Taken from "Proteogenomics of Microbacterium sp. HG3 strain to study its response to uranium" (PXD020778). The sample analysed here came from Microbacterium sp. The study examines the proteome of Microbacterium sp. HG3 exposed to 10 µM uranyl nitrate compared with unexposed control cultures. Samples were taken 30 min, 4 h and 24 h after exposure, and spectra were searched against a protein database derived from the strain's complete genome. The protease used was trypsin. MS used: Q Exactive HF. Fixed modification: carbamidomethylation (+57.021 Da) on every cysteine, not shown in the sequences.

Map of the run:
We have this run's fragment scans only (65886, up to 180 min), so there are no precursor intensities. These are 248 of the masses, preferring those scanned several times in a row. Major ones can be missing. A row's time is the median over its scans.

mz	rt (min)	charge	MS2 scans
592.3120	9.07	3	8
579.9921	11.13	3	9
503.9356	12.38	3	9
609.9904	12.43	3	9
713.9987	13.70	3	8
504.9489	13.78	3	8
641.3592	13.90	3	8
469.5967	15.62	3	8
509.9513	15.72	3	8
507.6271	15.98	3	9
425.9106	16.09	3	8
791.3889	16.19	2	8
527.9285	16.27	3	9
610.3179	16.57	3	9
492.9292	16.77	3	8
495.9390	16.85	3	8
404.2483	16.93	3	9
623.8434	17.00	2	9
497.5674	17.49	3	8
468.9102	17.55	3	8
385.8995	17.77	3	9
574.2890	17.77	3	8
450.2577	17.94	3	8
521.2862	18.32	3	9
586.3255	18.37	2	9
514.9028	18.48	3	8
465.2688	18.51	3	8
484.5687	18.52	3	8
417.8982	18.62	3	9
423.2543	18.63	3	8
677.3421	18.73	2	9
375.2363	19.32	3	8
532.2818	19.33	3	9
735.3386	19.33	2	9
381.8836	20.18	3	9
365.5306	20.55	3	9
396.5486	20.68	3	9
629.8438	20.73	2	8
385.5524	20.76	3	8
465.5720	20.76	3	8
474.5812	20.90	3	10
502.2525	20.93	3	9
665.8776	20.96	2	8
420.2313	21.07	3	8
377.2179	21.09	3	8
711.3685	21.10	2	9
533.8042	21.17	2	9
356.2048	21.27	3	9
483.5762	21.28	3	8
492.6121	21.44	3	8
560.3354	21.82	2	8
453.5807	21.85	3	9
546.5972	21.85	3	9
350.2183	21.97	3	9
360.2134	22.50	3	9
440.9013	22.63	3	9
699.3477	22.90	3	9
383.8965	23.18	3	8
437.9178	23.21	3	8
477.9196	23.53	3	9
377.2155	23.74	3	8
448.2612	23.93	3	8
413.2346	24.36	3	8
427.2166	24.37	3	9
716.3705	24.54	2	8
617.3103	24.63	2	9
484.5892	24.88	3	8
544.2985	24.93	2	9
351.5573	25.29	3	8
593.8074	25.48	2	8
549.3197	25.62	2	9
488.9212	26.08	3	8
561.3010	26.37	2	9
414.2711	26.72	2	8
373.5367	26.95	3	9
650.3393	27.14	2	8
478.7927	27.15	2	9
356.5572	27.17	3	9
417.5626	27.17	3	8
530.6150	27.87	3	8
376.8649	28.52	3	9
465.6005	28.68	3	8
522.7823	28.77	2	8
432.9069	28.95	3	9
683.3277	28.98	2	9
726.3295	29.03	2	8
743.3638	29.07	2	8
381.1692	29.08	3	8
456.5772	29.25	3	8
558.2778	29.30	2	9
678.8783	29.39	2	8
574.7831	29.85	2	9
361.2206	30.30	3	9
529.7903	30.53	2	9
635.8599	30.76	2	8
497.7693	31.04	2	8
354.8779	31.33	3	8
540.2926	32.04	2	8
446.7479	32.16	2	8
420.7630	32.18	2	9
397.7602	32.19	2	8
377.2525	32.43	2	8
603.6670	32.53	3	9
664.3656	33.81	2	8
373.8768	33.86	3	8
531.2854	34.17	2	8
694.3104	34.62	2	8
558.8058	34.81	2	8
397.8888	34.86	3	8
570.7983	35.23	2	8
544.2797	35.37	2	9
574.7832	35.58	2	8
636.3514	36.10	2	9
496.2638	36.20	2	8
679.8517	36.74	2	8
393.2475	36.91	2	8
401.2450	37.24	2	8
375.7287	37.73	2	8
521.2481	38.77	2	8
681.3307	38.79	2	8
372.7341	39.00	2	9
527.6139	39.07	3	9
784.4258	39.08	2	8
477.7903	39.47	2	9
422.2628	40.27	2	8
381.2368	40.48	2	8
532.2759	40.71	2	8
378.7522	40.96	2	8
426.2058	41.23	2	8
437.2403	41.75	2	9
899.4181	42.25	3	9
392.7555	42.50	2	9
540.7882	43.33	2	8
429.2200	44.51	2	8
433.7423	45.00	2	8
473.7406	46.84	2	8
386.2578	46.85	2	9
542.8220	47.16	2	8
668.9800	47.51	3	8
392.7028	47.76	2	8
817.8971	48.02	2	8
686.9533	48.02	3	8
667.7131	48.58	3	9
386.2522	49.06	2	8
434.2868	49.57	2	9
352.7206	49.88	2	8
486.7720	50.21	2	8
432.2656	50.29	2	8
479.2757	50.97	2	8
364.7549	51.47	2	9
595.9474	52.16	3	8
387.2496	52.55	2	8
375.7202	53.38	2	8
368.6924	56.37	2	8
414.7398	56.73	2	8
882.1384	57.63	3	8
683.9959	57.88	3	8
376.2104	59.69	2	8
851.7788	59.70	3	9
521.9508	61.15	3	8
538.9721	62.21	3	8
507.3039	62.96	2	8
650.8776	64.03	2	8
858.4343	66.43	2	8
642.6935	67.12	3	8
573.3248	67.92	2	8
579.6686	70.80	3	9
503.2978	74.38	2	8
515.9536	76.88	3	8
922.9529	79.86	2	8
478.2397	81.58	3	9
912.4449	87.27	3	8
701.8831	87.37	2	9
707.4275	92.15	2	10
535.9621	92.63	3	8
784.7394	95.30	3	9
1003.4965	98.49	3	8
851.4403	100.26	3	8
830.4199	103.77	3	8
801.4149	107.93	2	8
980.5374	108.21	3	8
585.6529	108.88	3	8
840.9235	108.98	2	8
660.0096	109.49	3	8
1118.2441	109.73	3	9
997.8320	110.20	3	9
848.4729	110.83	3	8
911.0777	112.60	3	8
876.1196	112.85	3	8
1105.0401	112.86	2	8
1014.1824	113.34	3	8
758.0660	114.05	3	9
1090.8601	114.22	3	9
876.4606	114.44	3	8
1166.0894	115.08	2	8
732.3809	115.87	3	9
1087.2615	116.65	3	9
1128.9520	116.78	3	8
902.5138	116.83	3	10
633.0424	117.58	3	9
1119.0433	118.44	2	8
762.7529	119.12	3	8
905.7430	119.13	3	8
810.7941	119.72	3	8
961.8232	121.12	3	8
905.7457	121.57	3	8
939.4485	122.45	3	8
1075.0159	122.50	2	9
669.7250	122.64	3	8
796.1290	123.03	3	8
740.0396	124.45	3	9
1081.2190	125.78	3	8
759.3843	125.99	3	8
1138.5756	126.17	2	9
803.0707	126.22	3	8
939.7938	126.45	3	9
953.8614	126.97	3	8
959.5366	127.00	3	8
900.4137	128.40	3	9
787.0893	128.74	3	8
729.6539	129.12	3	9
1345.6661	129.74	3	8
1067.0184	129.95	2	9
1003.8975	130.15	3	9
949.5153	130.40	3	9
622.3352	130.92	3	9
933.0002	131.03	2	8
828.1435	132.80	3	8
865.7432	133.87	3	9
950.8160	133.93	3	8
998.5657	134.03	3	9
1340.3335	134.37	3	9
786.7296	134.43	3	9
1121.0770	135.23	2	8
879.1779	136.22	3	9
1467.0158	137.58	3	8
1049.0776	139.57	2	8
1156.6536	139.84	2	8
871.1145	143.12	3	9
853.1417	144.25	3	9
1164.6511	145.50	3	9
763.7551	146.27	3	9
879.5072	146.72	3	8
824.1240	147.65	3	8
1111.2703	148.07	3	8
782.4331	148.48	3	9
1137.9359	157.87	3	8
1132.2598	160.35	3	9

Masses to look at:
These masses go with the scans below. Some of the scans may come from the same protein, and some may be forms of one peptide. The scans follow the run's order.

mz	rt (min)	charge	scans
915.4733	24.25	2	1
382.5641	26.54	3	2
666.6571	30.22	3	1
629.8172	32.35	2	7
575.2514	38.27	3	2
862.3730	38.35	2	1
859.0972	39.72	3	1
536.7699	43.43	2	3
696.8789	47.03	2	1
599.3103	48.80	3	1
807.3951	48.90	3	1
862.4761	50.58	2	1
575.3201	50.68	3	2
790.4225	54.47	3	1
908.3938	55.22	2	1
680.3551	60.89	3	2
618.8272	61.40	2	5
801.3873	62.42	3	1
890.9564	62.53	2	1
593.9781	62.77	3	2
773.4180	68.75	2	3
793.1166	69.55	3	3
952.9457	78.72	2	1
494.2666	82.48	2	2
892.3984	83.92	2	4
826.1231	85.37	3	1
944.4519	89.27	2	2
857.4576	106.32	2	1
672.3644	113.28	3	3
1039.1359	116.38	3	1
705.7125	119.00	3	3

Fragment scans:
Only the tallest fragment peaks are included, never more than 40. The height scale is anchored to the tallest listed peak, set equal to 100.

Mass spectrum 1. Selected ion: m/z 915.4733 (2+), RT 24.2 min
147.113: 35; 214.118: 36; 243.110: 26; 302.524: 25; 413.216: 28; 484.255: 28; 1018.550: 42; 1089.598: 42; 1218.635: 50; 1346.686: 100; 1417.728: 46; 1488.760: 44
Best match: VNQAAQEATAIRTEAEK - 99%
Source protein: Cell division initiation protein (NMQ05_02775, A0ACD4B890, Microbacterium maritypicum)
Marked peaks:
147.113  y1
1018.550  y9
1089.598  y10
1218.635  y11
1346.686  y12
1417.728  y13
1488.760  y14
214.118  b2
413.216  b4
484.255  b5
243.110  internal NQ

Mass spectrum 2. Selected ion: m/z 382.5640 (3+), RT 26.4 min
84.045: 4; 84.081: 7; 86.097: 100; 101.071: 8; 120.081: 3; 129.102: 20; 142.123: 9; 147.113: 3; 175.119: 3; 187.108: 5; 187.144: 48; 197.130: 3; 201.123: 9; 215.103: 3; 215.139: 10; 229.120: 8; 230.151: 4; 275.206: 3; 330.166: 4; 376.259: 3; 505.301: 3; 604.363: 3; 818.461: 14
Best match: ITIDVVETKK - 99%
Source protein: Cell division initiation protein (NMQ05_02775, A0ACD4B890, Microbacterium maritypicum)
Marked peaks:
147.113  y1
275.206  y2
376.259  y3
505.301  y4
604.363  y5
818.461  y7
215.139  b2
129.102  y1-H2O
197.130  b2-H2O
187.144  a2
187.108  internal DV-CO
201.123  internal ID-CO
215.103  internal DV
229.120  internal ID
230.151  internal TK
330.166  internal TID
84.045  E-H2O immonium
84.081  K-NH3 immonium
86.097  L/I immonium

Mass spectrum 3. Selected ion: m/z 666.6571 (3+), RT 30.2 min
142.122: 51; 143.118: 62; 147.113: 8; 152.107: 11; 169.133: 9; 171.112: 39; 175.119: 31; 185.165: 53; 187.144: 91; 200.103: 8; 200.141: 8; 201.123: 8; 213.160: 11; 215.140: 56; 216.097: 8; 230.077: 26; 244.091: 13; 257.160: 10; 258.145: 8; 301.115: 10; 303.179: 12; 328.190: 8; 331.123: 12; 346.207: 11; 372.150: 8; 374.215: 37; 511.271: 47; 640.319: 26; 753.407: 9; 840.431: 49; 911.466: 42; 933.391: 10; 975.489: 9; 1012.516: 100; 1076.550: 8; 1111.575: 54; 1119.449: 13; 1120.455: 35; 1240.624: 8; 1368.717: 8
Best match: ITDDANEQVTASLEHAQR - 99%
Source protein: Cell division initiation protein (NMQ05_02775, A0ACD4B890, Microbacterium maritypicum) (or a close relative)
Marked peaks:
175.119  y1
303.179  y2
374.215  y3
511.271  y4
640.319  y5
753.407  y6
840.431  y7
911.466  y8
1012.516  y9
1111.575  y10
215.140  b2
187.144  a2
200.103  internal AQ
201.123  internal VT
216.097  internal NE-CO
244.091  internal NE
301.115  internal DAN
372.150  internal NEQ

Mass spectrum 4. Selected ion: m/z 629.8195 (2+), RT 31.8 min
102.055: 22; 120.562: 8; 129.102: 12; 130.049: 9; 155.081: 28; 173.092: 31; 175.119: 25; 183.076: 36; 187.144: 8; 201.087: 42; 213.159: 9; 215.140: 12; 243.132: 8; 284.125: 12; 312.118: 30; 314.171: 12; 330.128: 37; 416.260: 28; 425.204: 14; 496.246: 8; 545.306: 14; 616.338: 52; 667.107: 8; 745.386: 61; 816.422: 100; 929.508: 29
Best match: EAELAEAEVAAR - 99%
Source protein: Phenylalanine--tRNA ligase alpha subunit (pheS, A0A4Y4B6A5, Microbacterium maritypicum)
Marked peaks:
175.119  y1
416.260  y4
545.306  y5
616.338  y6
745.386  y7
816.422  y8
929.508  y9
201.087  b2
330.128  b3
183.076  b2-H2O
312.118  b3-H2O
425.204  b4-H2O
496.246  b5-H2O
102.055  a1
173.092  a2
215.140  internal EL-CO
243.132  internal EL
314.171  internal AEL

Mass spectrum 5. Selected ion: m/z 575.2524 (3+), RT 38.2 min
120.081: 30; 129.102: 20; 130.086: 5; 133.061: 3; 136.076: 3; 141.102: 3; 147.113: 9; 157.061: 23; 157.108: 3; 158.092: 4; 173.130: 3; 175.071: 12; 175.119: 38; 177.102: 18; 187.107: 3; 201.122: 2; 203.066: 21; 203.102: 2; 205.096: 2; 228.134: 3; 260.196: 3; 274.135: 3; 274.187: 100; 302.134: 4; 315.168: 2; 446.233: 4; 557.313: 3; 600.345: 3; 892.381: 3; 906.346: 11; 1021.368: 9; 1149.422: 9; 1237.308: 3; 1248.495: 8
Best match: SDVQDMRDMAEGDVR - 90%
Source protein: Phenylalanine--tRNA ligase alpha subunit (pheS, A0A4Y4B6A5, Microbacterium maritypicum)
Marked peaks:
175.119  y1
274.187  y2
446.233  y4
892.381  y8
203.066  b2
302.134  b3
157.108  y1-H2O
158.092  y1-NH3
175.071  a2
228.134  internal VQ

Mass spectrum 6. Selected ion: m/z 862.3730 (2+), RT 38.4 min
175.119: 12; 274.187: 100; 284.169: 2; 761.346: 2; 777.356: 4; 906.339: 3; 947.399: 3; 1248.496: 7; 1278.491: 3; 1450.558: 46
Best match: SDVQDMRDMAEGDVR - 90%
Source protein: Phenylalanine--tRNA ligase alpha subunit (pheS, A0A4Y4B6A5, Microbacterium maritypicum)
Marked peaks:
175.119  y1
274.187  y2
777.356  y7
761.346  y13++
1450.558  b13

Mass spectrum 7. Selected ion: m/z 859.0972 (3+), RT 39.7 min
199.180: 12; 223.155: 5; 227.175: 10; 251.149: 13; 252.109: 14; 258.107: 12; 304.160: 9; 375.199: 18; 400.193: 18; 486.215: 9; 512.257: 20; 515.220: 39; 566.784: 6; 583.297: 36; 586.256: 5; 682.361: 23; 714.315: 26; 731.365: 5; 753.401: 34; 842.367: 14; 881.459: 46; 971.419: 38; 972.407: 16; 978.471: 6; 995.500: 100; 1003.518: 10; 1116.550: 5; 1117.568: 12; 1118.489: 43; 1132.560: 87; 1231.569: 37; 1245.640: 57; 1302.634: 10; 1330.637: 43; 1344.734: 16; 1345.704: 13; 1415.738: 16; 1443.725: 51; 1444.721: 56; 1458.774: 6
Best match: RQDDAQQEFLVLHNQAVAHAER - 99%
Source protein: Cell division initiation protein (NMQ05_02775, A0ACD4B890, Microbacterium maritypicum)
Marked peaks:
304.160  y2
375.199  y3
512.257  y4
583.297  y5
682.361  y6
753.401  y7
881.459  y8
995.500  y9
1132.560  y10
566.784  y10++
1245.640  y11
400.193  b3
515.220  b4
586.256  b5
714.315  b6
842.367  b7
971.419  b8
486.215  b8++
1118.489  b9
1231.569  b10
1330.637  b11
1443.725  b12
978.471  y9-NH3
1302.634  a11
223.155  internal LH-CO
251.149  internal LH
252.109  internal HN
258.107  internal QE
1444.721  b12 M+1

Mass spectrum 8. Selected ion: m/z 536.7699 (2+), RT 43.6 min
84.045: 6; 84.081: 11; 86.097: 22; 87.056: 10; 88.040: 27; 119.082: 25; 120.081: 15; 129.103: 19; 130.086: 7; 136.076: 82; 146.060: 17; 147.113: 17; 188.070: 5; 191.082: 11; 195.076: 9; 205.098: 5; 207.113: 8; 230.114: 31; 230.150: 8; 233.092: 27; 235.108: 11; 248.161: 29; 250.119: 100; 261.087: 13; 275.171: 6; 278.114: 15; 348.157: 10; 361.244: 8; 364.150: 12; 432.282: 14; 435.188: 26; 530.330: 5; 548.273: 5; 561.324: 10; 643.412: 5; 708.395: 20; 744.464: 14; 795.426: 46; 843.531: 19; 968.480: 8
Best match: NYSFEAITK - 99%
Source protein: HAD-IIA family hydrolase (PWF71_15635, A0AAJ5VAK9, Microbacterium maritypicum)
Marked peaks:
147.113  y1
248.161  y2
361.244  y3
432.282  y4
561.324  y5
708.395  y6
795.426  y7
278.114  b2
129.103  y1-H2O
130.086  y1-NH3
230.150  y2-H2O
261.087  b2-NH3
87.056  a1
250.119  a2
207.113  internal SF-CO
235.108  internal SF
348.157  internal FEA
364.150  internal SFE
435.188  internal SFEA
84.045  E-H2O immonium
84.081  K-NH3 immonium
86.097  L/I immonium
120.081  F immonium
136.076  Y immonium
Apparently also in the isolation window: TQVTLAALGAK (2+, m/z 536.82): b2 230.114, y3 275.171, y6 530.330, y7 643.412, y8 744.464, y9 843.531

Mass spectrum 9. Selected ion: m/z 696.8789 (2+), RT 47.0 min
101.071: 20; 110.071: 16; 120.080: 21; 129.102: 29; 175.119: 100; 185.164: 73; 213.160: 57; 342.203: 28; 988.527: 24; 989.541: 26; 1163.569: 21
Best match: VLEFEETLTRR - 90%
Source protein: Cell division initiation protein (NMQ05_02775, A0ACD4B890, Microbacterium maritypicum)
Marked peaks:
175.119  y1
213.160  b2
342.203  b3
1163.569  y9-NH3
185.164  a2
120.080  F immonium

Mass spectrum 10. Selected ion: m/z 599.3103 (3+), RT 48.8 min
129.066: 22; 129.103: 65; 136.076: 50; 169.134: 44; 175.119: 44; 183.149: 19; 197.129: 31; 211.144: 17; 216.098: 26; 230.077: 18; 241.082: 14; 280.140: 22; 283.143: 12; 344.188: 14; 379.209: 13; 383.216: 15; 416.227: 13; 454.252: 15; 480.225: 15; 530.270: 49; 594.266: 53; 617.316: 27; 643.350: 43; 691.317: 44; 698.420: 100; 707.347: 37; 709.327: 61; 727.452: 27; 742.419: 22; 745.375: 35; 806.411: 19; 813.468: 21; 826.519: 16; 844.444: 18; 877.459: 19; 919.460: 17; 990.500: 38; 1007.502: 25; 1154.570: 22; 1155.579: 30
Best match: AAHVADGSPLAVLNASM[Oxidation]R - 99%
Source protein: Phenylalanine--tRNA ligase alpha subunit (pheS, A0A4Y4B6A5, Microbacterium maritypicum)
Marked peaks:
175.119  y1
480.225  y4
594.266  y5
707.347  y6
806.411  y7
877.459  y8
280.140  b3
379.209  b4
283.143  b6++
709.327  b8
919.460  b10
990.500  b11
416.227  y4-CH4SO
530.270  y5-CH4SO
643.350  y6-CH4SO
742.419  y7-CH4SO
691.317  b8-H2O
Apparently also in the isolation window: TNDNPVFYVQYAHAR (3+, m/z 598.96): b2 216.098, y3 383.216, y4 454.252, y5 617.316, y6 745.375, y7 844.444, y8 1007.502, y9 1154.570

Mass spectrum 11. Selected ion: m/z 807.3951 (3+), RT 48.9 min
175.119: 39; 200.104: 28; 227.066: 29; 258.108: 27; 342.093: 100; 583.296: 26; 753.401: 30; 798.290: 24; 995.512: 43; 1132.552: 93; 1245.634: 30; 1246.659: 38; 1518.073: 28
Best match: QDDAQQEFLVLHNQAVAHAER with an M+1 precursor - 45% / Q[Deamidated]DDAQQEFLVLHNQAVAHAER - 30% / QDDAQ[Deamidated]QEFLVLHNQAVAHAER - 5% / QDDAQQ[Deamidated]EFLVLHNQAVAHAER - 5%
Source protein: Cell division initiation protein (NMQ05_02775, A0ACD4B890, Microbacterium maritypicum)
Marked peaks for the first candidate:
175.119  y1
583.296  y5
753.401  y7
995.512  y9
1132.552  y10
1245.634  y11
227.066  b2-NH3
342.093  b3-NH3
798.290  b7-NH3
200.104  internal AQ
258.108  internal QE

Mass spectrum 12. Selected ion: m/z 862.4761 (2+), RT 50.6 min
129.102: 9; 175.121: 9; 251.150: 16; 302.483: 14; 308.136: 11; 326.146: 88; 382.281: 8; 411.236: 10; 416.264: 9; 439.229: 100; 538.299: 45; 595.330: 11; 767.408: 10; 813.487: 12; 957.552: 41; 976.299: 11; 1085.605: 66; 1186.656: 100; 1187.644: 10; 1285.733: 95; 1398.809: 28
Best match: STHLVTGAGSGIGAVLAGR - 90%
Marked peaks:
175.121  y1
416.264  y4
813.487  y9
957.552  y11
1085.605  y13
1186.656  y14
1285.733  y15
1398.809  y16
326.146  b3
439.229  b4
538.299  b5
767.408  b8
308.136  b3-H2O
411.236  a4
251.150  internal HL

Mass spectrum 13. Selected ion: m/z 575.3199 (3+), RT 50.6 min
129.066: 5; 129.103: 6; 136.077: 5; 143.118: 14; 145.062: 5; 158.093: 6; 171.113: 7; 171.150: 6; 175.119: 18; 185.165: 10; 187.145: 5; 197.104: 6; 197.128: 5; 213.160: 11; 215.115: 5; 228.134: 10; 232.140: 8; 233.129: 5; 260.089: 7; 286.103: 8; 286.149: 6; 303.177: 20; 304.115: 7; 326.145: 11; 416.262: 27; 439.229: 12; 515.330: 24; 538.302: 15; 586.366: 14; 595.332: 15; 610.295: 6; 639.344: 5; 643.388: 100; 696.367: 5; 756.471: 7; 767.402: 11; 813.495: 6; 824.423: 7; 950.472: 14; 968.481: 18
Same neutral mass as scan 12, in a different charge state and at about the same time. Shared peaks include scan 12's b3, b4, b5, b8, y1, y4 and y9.
Best match: STHLVTGAGSGIGAVLAGR - 99%
Marked peaks:
175.119  y1
232.140  y2
303.177  y3
416.262  y4
515.330  y5
586.366  y6
643.388  y7
756.471  y8
813.495  y9
326.145  b3
439.229  b4
538.302  b5
639.344  b6
696.367  b7
767.402  b8
824.423  b9
968.481  b11
158.093  y1-NH3
215.115  y2-NH3
286.149  y3-NH3
950.472  b11-H2O
129.066  internal GA
143.118  internal GI-CO
145.062  internal GS
171.113  internal GI
185.165  internal LV-CO
213.160  internal LV
228.134  internal GIG

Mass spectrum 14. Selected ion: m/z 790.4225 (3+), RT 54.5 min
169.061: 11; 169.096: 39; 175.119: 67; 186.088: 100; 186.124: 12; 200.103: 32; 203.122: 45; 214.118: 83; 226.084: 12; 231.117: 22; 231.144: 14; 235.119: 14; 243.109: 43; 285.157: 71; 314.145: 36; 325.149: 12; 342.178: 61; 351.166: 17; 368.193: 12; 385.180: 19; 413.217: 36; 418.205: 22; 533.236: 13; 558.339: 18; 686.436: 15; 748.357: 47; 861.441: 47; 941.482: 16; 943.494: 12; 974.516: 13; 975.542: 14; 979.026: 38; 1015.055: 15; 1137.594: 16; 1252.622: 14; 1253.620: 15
Relative to scan 1, this peptide measures about 539.31 Da heavier. Shared peaks include scan 1's b2 and b4. Moved by the same mass: that scan's y1 to 686.436 (y7 here).
Best match: VNQAAQEATAIRTEAEKGAAALR - 90%
Source protein: Cell division initiation protein (NMQ05_02775, A0ACD4B890, Microbacterium maritypicum)
Marked peaks:
175.119  y1
558.339  y6
686.436  y7
943.494  y18++
979.026  y19++
214.118  b2
342.178  b3
413.217  b4
325.149  b3-NH3
186.124  a2
200.103  internal GAA
314.145  internal NQA
385.180  internal NQAA

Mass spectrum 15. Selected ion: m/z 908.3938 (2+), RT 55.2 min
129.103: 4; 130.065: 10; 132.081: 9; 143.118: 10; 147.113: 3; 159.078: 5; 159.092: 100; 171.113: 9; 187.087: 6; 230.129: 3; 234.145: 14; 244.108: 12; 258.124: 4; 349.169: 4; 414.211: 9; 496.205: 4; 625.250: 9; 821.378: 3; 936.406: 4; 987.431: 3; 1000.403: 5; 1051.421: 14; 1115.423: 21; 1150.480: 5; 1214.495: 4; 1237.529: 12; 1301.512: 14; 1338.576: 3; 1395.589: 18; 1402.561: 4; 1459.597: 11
Best match: VAWGTSVDDM[Oxidation]IEM[Oxidation]DSK - 99%
Marked peaks:
147.113  y1
234.145  y2
349.169  y3
496.205  y4
625.250  y5
1000.403  y8
1115.423  y9
1214.495  y10
1301.512  y11
1402.561  y12
1459.597  y13
171.113  b2
414.211  b4
129.103  y1-H2O
1051.421  y9-CH4SO
1237.529  y11-CH4SO
1338.576  y12-CH4SO
1395.589  y13-CH4SO
143.118  a2
159.078  internal GT
230.129  internal AW-CO
244.108  internal WG
258.124  internal AW
159.092  W immonium

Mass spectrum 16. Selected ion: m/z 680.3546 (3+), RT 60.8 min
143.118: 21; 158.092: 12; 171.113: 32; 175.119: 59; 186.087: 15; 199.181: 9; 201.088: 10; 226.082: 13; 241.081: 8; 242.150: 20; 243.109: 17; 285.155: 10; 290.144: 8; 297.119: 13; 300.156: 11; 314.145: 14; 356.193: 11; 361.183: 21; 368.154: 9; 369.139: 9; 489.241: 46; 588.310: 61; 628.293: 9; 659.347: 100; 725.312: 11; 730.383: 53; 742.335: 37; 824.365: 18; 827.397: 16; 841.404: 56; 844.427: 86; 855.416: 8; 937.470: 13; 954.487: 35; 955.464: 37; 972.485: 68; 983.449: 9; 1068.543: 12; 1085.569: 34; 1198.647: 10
Best match: VAEEQANVLIQNAAVQADR - 99%
Source protein: Cell division initiation protein (NMQ05_02775, A0ACD4B890, Microbacterium maritypicum)
Marked peaks:
175.119  y1
290.144  y2
361.183  y3
489.241  y4
588.310  y5
659.347  y6
730.383  y7
844.427  y8
972.485  y9
1085.569  y10
1198.647  y11
171.113  b2
300.156  b3
628.293  b6
742.335  b7
841.404  b8
954.487  b9
158.092  y1-NH3
827.397  y8-NH3
955.464  y9-NH3
1068.543  y10-NH3
725.312  b7-NH3
937.470  b9-NH3
143.118  a2
186.087  internal AN
201.088  internal AE
242.150  internal IQ
243.109  internal QN
285.155  internal ANV
314.145  internal QAN
356.193  internal IQN

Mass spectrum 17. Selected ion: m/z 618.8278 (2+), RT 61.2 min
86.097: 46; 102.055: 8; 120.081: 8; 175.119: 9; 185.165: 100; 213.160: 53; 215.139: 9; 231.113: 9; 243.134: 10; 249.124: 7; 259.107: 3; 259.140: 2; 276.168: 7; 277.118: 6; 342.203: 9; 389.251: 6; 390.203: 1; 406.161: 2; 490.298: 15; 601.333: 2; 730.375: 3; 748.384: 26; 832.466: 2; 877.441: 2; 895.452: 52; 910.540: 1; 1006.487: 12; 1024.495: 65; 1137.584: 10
Against scan 9, this peptide measures about 156.10 Da lighter. The peaks in common include scan 9's b2, b3 and y1.
Best match: VLEFEETLTR - 99%
Source protein: Cell division initiation protein (NMQ05_02775, A0ACD4B890, Microbacterium maritypicum)
Marked peaks:
175.119  y1
276.168  y2
389.251  y3
490.298  y4
748.384  y6
895.452  y7
1024.495  y8
1137.584  y9
213.160  b2
342.203  b3
259.140  y2-NH3
601.333  y5-H2O
730.375  y6-H2O
877.441  y7-H2O
1006.487  y8-H2O
185.165  a2
215.139  internal TL
243.134  internal LE
249.124  internal EF-CO
259.107  internal EF-H2O
277.118  internal EF
390.203  internal LEF
406.161  internal EFE
86.097  L/I immonium
102.055  E immonium
120.081  F immonium

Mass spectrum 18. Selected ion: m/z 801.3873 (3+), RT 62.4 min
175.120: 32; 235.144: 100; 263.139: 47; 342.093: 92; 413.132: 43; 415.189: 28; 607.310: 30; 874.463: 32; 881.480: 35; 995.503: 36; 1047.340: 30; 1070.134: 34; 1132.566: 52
Relative to scan 7, this peptide measures about 173.13 Da lighter. Shared peaks include scan 7's y9 and y10. Moved by the same mass: that scan's b4 to 342.093 (b3 here), b5 to 413.132 (b4 here).
Best match: [Gln->pyro-Glu]-QDDAQQEFLVLHNQAVAHAER - 90%
Source protein: Cell division initiation protein (NMQ05_02775, A0ACD4B890, Microbacterium maritypicum)
Marked peaks:
175.120  y1
995.503  y9
1132.566  y10
342.093  b3
413.132  b4

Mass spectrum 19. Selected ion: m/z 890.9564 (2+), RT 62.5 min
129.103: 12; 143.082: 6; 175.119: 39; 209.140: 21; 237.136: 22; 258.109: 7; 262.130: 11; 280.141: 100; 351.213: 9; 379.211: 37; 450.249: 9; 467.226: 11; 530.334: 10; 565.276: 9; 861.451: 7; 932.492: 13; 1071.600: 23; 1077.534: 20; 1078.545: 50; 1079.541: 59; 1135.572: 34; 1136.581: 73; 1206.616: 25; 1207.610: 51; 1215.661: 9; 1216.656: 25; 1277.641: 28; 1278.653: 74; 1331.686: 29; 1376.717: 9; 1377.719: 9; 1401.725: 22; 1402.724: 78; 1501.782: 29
Best match: no confident match

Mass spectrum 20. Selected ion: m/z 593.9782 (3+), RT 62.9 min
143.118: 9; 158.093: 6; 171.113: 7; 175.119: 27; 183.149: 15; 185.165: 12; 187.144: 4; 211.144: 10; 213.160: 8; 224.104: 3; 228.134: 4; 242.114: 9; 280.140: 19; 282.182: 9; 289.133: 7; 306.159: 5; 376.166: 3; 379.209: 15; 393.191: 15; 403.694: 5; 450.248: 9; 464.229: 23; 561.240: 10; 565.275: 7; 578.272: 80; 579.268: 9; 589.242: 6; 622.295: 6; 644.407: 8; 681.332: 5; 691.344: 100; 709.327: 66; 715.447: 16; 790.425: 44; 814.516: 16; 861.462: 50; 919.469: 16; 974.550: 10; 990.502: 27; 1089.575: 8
Against scan 10, the neutral mass is about 16.00 Da lighter. Recurring here: that scan's b3, b4, b8, b10, b11 and y1. Shifted by that mass: scan 10's y4 to 464.229, y5 to 578.272, y7 to 790.425, y8 to 861.462.
Best match: AAHVADGSPLAVLNASMR - 99%
Source protein: Phenylalanine--tRNA ligase alpha subunit (pheS, A0A4Y4B6A5, Microbacterium maritypicum)
Marked peaks:
175.119  y1
306.159  y2
393.191  y3
464.229  y4
578.272  y5
790.425  y7
861.462  y8
974.550  y9
280.140  b3
379.209  b4
450.248  b5
565.275  b6
622.295  b7
709.327  b8
403.694  b9++
919.469  b10
990.502  b11
1089.575  b12
158.093  y1-NH3
289.133  y2-NH3
376.166  y3-NH3
224.104  y4-NH3++
561.240  y5-NH3
681.332  a8
143.118  internal VA-CO
171.113  internal VA
183.149  internal PL-CO
185.165  internal VL-CO
211.144  internal PL
213.160  internal VL
228.134  internal LN
242.114  internal GSP
282.182  internal PLA

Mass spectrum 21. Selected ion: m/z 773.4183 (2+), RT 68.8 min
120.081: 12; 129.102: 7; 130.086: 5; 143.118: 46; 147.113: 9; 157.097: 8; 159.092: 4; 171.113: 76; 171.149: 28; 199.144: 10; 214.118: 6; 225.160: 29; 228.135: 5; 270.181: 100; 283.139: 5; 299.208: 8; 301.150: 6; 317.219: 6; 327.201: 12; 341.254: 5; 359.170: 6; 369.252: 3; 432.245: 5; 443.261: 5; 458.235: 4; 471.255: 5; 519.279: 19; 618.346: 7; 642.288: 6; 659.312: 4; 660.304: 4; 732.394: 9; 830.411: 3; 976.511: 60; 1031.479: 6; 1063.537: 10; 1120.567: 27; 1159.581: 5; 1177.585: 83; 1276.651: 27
Best match: GIVVGGSPFNVSDAVK - 99%
Marked peaks:
147.113  y1
317.219  y3
432.245  y4
519.279  y5
618.346  y6
732.394  y7
976.511  y9
1063.537  y10
1120.567  y11
1177.585  y12
1276.651  y13
171.113  b2
270.181  b3
369.252  b4
129.102  y1-H2O
130.086  y1-NH3
299.208  y3-H2O
1159.581  y12-H2O
143.118  a2
341.254  a4
157.097  internal VG
171.149  internal VV-CO
199.144  internal VV
214.118  internal NV
283.139  internal NVS-H2O
301.150  internal NVS
359.170  internal PFN
660.304  internal PFNVSD
120.081  F immonium

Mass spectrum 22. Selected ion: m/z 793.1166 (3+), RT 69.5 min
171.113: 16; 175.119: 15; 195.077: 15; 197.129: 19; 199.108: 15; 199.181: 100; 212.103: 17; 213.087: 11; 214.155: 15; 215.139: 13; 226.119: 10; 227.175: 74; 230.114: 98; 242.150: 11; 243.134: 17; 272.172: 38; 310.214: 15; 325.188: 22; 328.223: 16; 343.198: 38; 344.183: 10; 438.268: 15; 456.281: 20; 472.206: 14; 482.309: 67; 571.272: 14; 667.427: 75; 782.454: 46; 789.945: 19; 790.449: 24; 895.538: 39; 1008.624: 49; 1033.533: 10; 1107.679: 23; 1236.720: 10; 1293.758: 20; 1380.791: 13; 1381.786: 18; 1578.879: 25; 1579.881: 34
Best match: ILTQLETPTSGEVLLDGKPIPR - 99%
Marked peaks:
175.119  y1
272.172  y2
482.309  y4
667.427  y6
782.454  y7
895.538  y8
1008.624  y9
1107.679  y10
1236.720  y11
1293.758  y12
1380.791  y13
1578.879  y15
789.945  y15++
227.175  b2
328.223  b3
456.281  b4
310.214  b3-H2O
438.268  b4-H2O
199.181  a2
171.113  internal TP-CO
197.129  internal LT-H2O
199.108  internal TP
212.103  internal TQ-H2O
214.155  internal QL-CO
215.139  internal LT
230.114  internal TQ
242.150  internal QL
243.134  internal LE
325.188  internal LTQ-H2O
343.198  internal LTQ
344.183  internal LET
472.206  internal PTSGE
571.272  internal PTSGEV
790.449  y15++ M+1
1381.786  y13 M+1
1579.881  y15 M+1

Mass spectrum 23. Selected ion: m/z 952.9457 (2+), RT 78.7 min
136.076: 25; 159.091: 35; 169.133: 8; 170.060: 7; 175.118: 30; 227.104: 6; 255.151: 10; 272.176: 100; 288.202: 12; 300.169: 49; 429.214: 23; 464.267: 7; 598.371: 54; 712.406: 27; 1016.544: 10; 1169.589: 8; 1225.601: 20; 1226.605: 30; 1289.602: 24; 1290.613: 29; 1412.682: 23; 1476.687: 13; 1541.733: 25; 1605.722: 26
Best match: WIEWGGCGM[Oxidation]VN[Deamidated]PNVLR - 35%
Source protein: Phenylalanine--tRNA ligase alpha subunit (pheS, A0A4Y4B6A5, Microbacterium maritypicum), if the peptide is right
Marked peaks:
175.118  y1
288.202  y2
598.371  y5
1290.613  y12
1476.687  y13
1605.722  y14
300.169  b2
429.214  b3
1226.605  y12-CH4SO
1412.682  y13-CH4SO
272.176  a2
159.091  W immonium

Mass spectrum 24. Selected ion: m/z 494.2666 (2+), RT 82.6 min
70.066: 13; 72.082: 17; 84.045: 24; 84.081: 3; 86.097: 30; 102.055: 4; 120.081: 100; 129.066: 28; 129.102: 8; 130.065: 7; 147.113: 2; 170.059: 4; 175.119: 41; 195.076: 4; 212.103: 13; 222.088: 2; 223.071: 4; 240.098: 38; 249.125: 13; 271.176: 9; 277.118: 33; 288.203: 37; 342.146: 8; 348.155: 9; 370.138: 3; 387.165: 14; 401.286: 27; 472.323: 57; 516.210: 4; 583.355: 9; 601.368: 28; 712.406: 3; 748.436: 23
Best match: [Gln->pyro-Glu]-QQFEAILR - 99%
Source protein: Cell division initiation protein (NMQ05_02775, A0ACD4B890, Microbacterium maritypicum)
Marked peaks:
175.119  y1
288.203  y2
401.286  y3
472.323  y4
601.368  y5
748.436  y6
240.098  b2
387.165  b3
516.210  b4
271.176  y2-NH3
583.355  y5-H2O
222.088  b2-H2O
223.071  b2-NH3
370.138  b3-NH3
84.045  a1
212.103  a2
249.125  internal FE-CO
277.118  internal FE
348.155  internal FEA
86.097  L/I immonium
102.055  E immonium
120.081  F immonium

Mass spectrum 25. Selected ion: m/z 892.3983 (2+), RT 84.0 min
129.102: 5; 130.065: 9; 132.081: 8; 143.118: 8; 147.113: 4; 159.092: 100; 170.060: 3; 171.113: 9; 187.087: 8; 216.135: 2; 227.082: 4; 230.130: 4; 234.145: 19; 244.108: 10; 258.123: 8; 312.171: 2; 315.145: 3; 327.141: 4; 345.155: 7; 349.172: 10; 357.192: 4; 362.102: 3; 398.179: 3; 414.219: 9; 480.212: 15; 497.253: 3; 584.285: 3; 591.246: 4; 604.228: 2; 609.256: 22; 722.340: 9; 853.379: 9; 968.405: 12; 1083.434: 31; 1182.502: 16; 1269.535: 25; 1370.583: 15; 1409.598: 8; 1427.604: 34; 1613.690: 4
Relative to scan 15, the neutral mass is about 31.99 Da lighter. The peaks in common include scan 15's b2, y1, y2 and y3. Moved by the same mass: scan 15's y8 to 968.405, y9 to 1083.434, y10 to 1182.502, y11 to 1269.535, y12 to 1370.583.
Best match: VAWGTSVDDMIEMDSK - 99%
Marked peaks:
147.113  y1
234.145  y2
349.172  y3
480.212  y4
609.256  y5
722.340  y6
853.379  y7
968.405  y8
1083.434  y9
1182.502  y10
1269.535  y11
1370.583  y12
1427.604  y13
1613.690  y14
171.113  b2
357.192  b3
129.102  y1-H2O
216.135  y2-H2O
591.246  y5-H2O
1409.598  y13-H2O
497.253  b5-H2O
584.285  b6-H2O
143.118  a2
230.130  internal AW-CO
244.108  internal WG
258.123  internal AW
315.145  internal AWG
345.155  internal WGT
362.102  internal DDM
159.092  W immonium

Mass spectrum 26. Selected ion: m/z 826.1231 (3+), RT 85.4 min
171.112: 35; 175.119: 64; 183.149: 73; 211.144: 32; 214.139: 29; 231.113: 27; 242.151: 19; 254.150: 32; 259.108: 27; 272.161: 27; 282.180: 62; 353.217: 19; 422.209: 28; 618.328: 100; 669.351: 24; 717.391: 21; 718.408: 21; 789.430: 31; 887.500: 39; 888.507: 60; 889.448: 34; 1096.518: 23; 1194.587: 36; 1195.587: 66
Best match: no confident match

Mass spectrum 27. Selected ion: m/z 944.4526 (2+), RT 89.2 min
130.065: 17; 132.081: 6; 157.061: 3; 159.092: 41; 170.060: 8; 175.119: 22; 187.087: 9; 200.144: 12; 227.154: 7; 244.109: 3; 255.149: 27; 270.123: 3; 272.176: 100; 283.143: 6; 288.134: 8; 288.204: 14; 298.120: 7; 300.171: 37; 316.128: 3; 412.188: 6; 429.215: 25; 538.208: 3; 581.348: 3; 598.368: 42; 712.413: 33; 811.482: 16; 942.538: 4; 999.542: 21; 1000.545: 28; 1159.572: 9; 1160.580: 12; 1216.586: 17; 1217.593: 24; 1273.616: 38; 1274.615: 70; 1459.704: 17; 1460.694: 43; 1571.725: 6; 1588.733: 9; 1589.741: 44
Best match: WIEWGGCGMVNPNVLR - 99%
Source protein: Phenylalanine--tRNA ligase alpha subunit (pheS, A0A4Y4B6A5, Microbacterium maritypicum)
Marked peaks:
175.119  y1
288.204  y2
598.368  y5
712.413  y6
811.482  y7
999.542  y9
1159.572  y10
1216.586  y11
1273.616  y12
1459.704  y13
1588.733  y14
300.171  b2
429.215  b3
581.348  y5-NH3
1571.725  y14-NH3
272.176  a2
244.109  internal WG
288.134  internal EW-CO
298.120  internal EW-H2O
316.128  internal EW
159.092  W immonium
1160.580  y10 M+1
1217.593  y11 M+1

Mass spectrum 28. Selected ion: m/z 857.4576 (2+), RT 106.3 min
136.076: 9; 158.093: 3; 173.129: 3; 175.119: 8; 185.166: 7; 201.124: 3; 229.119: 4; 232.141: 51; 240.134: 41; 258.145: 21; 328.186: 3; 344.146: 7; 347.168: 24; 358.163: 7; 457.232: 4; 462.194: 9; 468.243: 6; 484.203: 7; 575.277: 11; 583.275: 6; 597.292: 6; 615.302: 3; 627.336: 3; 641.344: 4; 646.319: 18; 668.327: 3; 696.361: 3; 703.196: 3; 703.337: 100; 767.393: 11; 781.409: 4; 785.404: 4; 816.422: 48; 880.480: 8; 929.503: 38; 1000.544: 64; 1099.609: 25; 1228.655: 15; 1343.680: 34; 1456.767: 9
Best match: GTVIDEVALLGALDDGR - 99%
Marked peaks:
175.119  y1
232.141  y2
347.168  y3
462.194  y4
575.277  y5
646.319  y6
703.337  y7
816.422  y8
929.503  y9
1000.544  y10
1099.609  y11
1228.655  y12
1343.680  y13
1456.767  y14
258.145  b3
615.302  b6
785.404  b8
158.093  y1-NH3
240.134  b3-H2O
468.243  b5-H2O
597.292  b6-H2O
696.361  b7-H2O
767.393  b8-H2O
880.480  b9-H2O
173.129  internal TV-CO
201.124  internal TV
229.119  internal ID
328.186  internal VID
344.146  internal DEV
358.163  internal IDE
457.232  internal VIDE

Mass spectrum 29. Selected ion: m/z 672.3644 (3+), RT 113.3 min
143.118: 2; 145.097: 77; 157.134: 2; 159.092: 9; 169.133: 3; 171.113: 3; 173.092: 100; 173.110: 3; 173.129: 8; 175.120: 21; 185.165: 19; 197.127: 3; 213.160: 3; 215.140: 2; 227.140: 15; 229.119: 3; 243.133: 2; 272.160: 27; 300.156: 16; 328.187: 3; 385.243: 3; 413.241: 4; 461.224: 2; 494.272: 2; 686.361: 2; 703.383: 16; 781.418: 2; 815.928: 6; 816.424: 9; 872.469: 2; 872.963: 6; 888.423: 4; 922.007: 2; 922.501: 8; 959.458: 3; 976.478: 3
Best match: TAVIDALIELASDAETARR - 90%
Marked peaks:
175.120  y1
703.383  y6
976.478  y9
815.928  y15++
872.469  y16++
922.007  y17++
173.092  b2
272.160  b3
385.243  b4
686.361  y6-NH3
888.423  y8-NH3
959.458  y9-NH3
145.097  a2
143.118  internal AV-CO
171.113  internal AV
185.165  internal VI-CO
213.160  internal VI
215.140  internal IE-CO
229.119  internal ID
243.133  internal IE
300.156  internal IDA
328.187  internal VID
413.241  internal IDAL
816.424  y15++ M+1

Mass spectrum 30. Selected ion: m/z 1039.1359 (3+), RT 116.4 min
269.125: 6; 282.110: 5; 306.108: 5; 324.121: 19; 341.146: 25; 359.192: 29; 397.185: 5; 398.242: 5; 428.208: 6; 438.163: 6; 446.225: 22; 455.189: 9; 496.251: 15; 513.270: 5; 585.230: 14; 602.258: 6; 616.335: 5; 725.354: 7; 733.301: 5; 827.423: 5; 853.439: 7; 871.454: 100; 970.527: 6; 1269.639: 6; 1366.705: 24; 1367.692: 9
Best match: unknown

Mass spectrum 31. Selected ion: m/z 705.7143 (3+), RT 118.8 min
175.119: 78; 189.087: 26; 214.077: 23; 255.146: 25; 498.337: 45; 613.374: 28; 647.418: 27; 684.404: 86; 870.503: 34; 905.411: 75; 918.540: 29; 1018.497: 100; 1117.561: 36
Best match: YPFRPDEIVQSVADLLPR - 90%
Source protein: HAD-IIA family hydrolase (PWF71_15635, A0AAJ5VAK9, Microbacterium maritypicum)
Marked peaks:
175.119  y1
498.337  y4
613.374  y5
684.404  y6
870.503  y8
905.411  b7
1018.497  b8
1117.561  b9
255.146  y2-NH3

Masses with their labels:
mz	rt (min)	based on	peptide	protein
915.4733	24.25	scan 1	VNQAAQEATAIRTEAEK	Cell division initiation protein (A0ACD4B890)
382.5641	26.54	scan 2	ITIDVVETKK	Cell division initiation protein (A0ACD4B890)
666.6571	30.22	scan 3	ITDDANEQVTASLEHAQR	Cell division initiation protein (A0ACD4B890) (or a close relative)
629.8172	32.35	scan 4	EAELAEAEVAAR	pheS
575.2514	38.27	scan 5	SDVQDMRDMAEGDVR	pheS
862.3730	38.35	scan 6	SDVQDMRDMAEGDVR	pheS
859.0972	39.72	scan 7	RQDDAQQEFLVLHNQAVAHAER	Cell division initiation protein (A0ACD4B890)
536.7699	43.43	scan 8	NYSFEAITK	HAD-IIA family hydrolase (A0AAJ5VAK9)
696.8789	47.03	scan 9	VLEFEETLTRR	Cell division initiation protein (A0ACD4B890)
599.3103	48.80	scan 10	AAHVADGSPLAVLNASM[Oxidation]R	pheS
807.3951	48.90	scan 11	QDDAQQEFLVLHNQAVAHAER with an M+1 precursor (uncertain)	Cell division initiation protein (A0ACD4B890)
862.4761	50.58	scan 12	STHLVTGAGSGIGAVLAGR	-
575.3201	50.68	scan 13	STHLVTGAGSGIGAVLAGR	-
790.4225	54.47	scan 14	VNQAAQEATAIRTEAEKGAAALR	Cell division initiation protein (A0ACD4B890)
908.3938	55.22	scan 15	VAWGTSVDDM[Oxidation]IEM[Oxidation]DSK	-
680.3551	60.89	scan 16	VAEEQANVLIQNAAVQADR	Cell division initiation protein (A0ACD4B890)
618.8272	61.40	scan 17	VLEFEETLTR	Cell division initiation protein (A0ACD4B890)
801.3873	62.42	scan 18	[Gln->pyro-Glu]-QDDAQQEFLVLHNQAVAHAER	Cell division initiation protein (A0ACD4B890)
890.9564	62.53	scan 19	no label	-
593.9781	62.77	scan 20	AAHVADGSPLAVLNASMR	pheS
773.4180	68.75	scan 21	GIVVGGSPFNVSDAVK	-
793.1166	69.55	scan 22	ILTQLETPTSGEVLLDGKPIPR	-
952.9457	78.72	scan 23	WIEWGGCGM[Oxidation]VN[Deamidated]PNVLR (only a guess)	pheS, if the peptide is right
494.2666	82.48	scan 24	[Gln->pyro-Glu]-QQFEAILR	Cell division initiation protein (A0ACD4B890)
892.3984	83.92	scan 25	VAWGTSVDDMIEMDSK	-
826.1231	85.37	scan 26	no label	-
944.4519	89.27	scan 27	WIEWGGCGMVNPNVLR	pheS
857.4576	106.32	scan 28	GTVIDEVALLGALDDGR	-
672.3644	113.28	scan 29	TAVIDALIELASDAETARR	-
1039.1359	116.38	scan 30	no label	-
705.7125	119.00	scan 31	YPFRPDEIVQSVADLLPR	HAD-IIA family hydrolase (A0AAJ5VAK9)

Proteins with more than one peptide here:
- Scans 1, 2, 3, 7, 9, 11, 14, 16, 17, 18 and 24: 10 peptides of Cell division initiation protein (NMQ05_02775, A0ACD4B890, Microbacterium maritypicum). These scans cover residues 129-155, 215-237, 262-311 and 454-463 of its 467 residues. 1 of the peptides could also come from a close relative.
- Scans 4, 5, 6, 10, 20 and 27: 4 peptides of Phenylalanine--tRNA ligase alpha subunit (pheS, A0A4Y4B6A5, Microbacterium maritypicum). These scans cover residues 45-62, 91-102, 290-305 and 331-345 of its 354 residues. Scan 23 may belong here too.
- Scans 8 and 31: 2 peptides of HAD-IIA family hydrolase (PWF71_15635, A0AAJ5VAK9, Microbacterium maritypicum). These scans cover residues 126-134 and 241-258 of its 270 residues.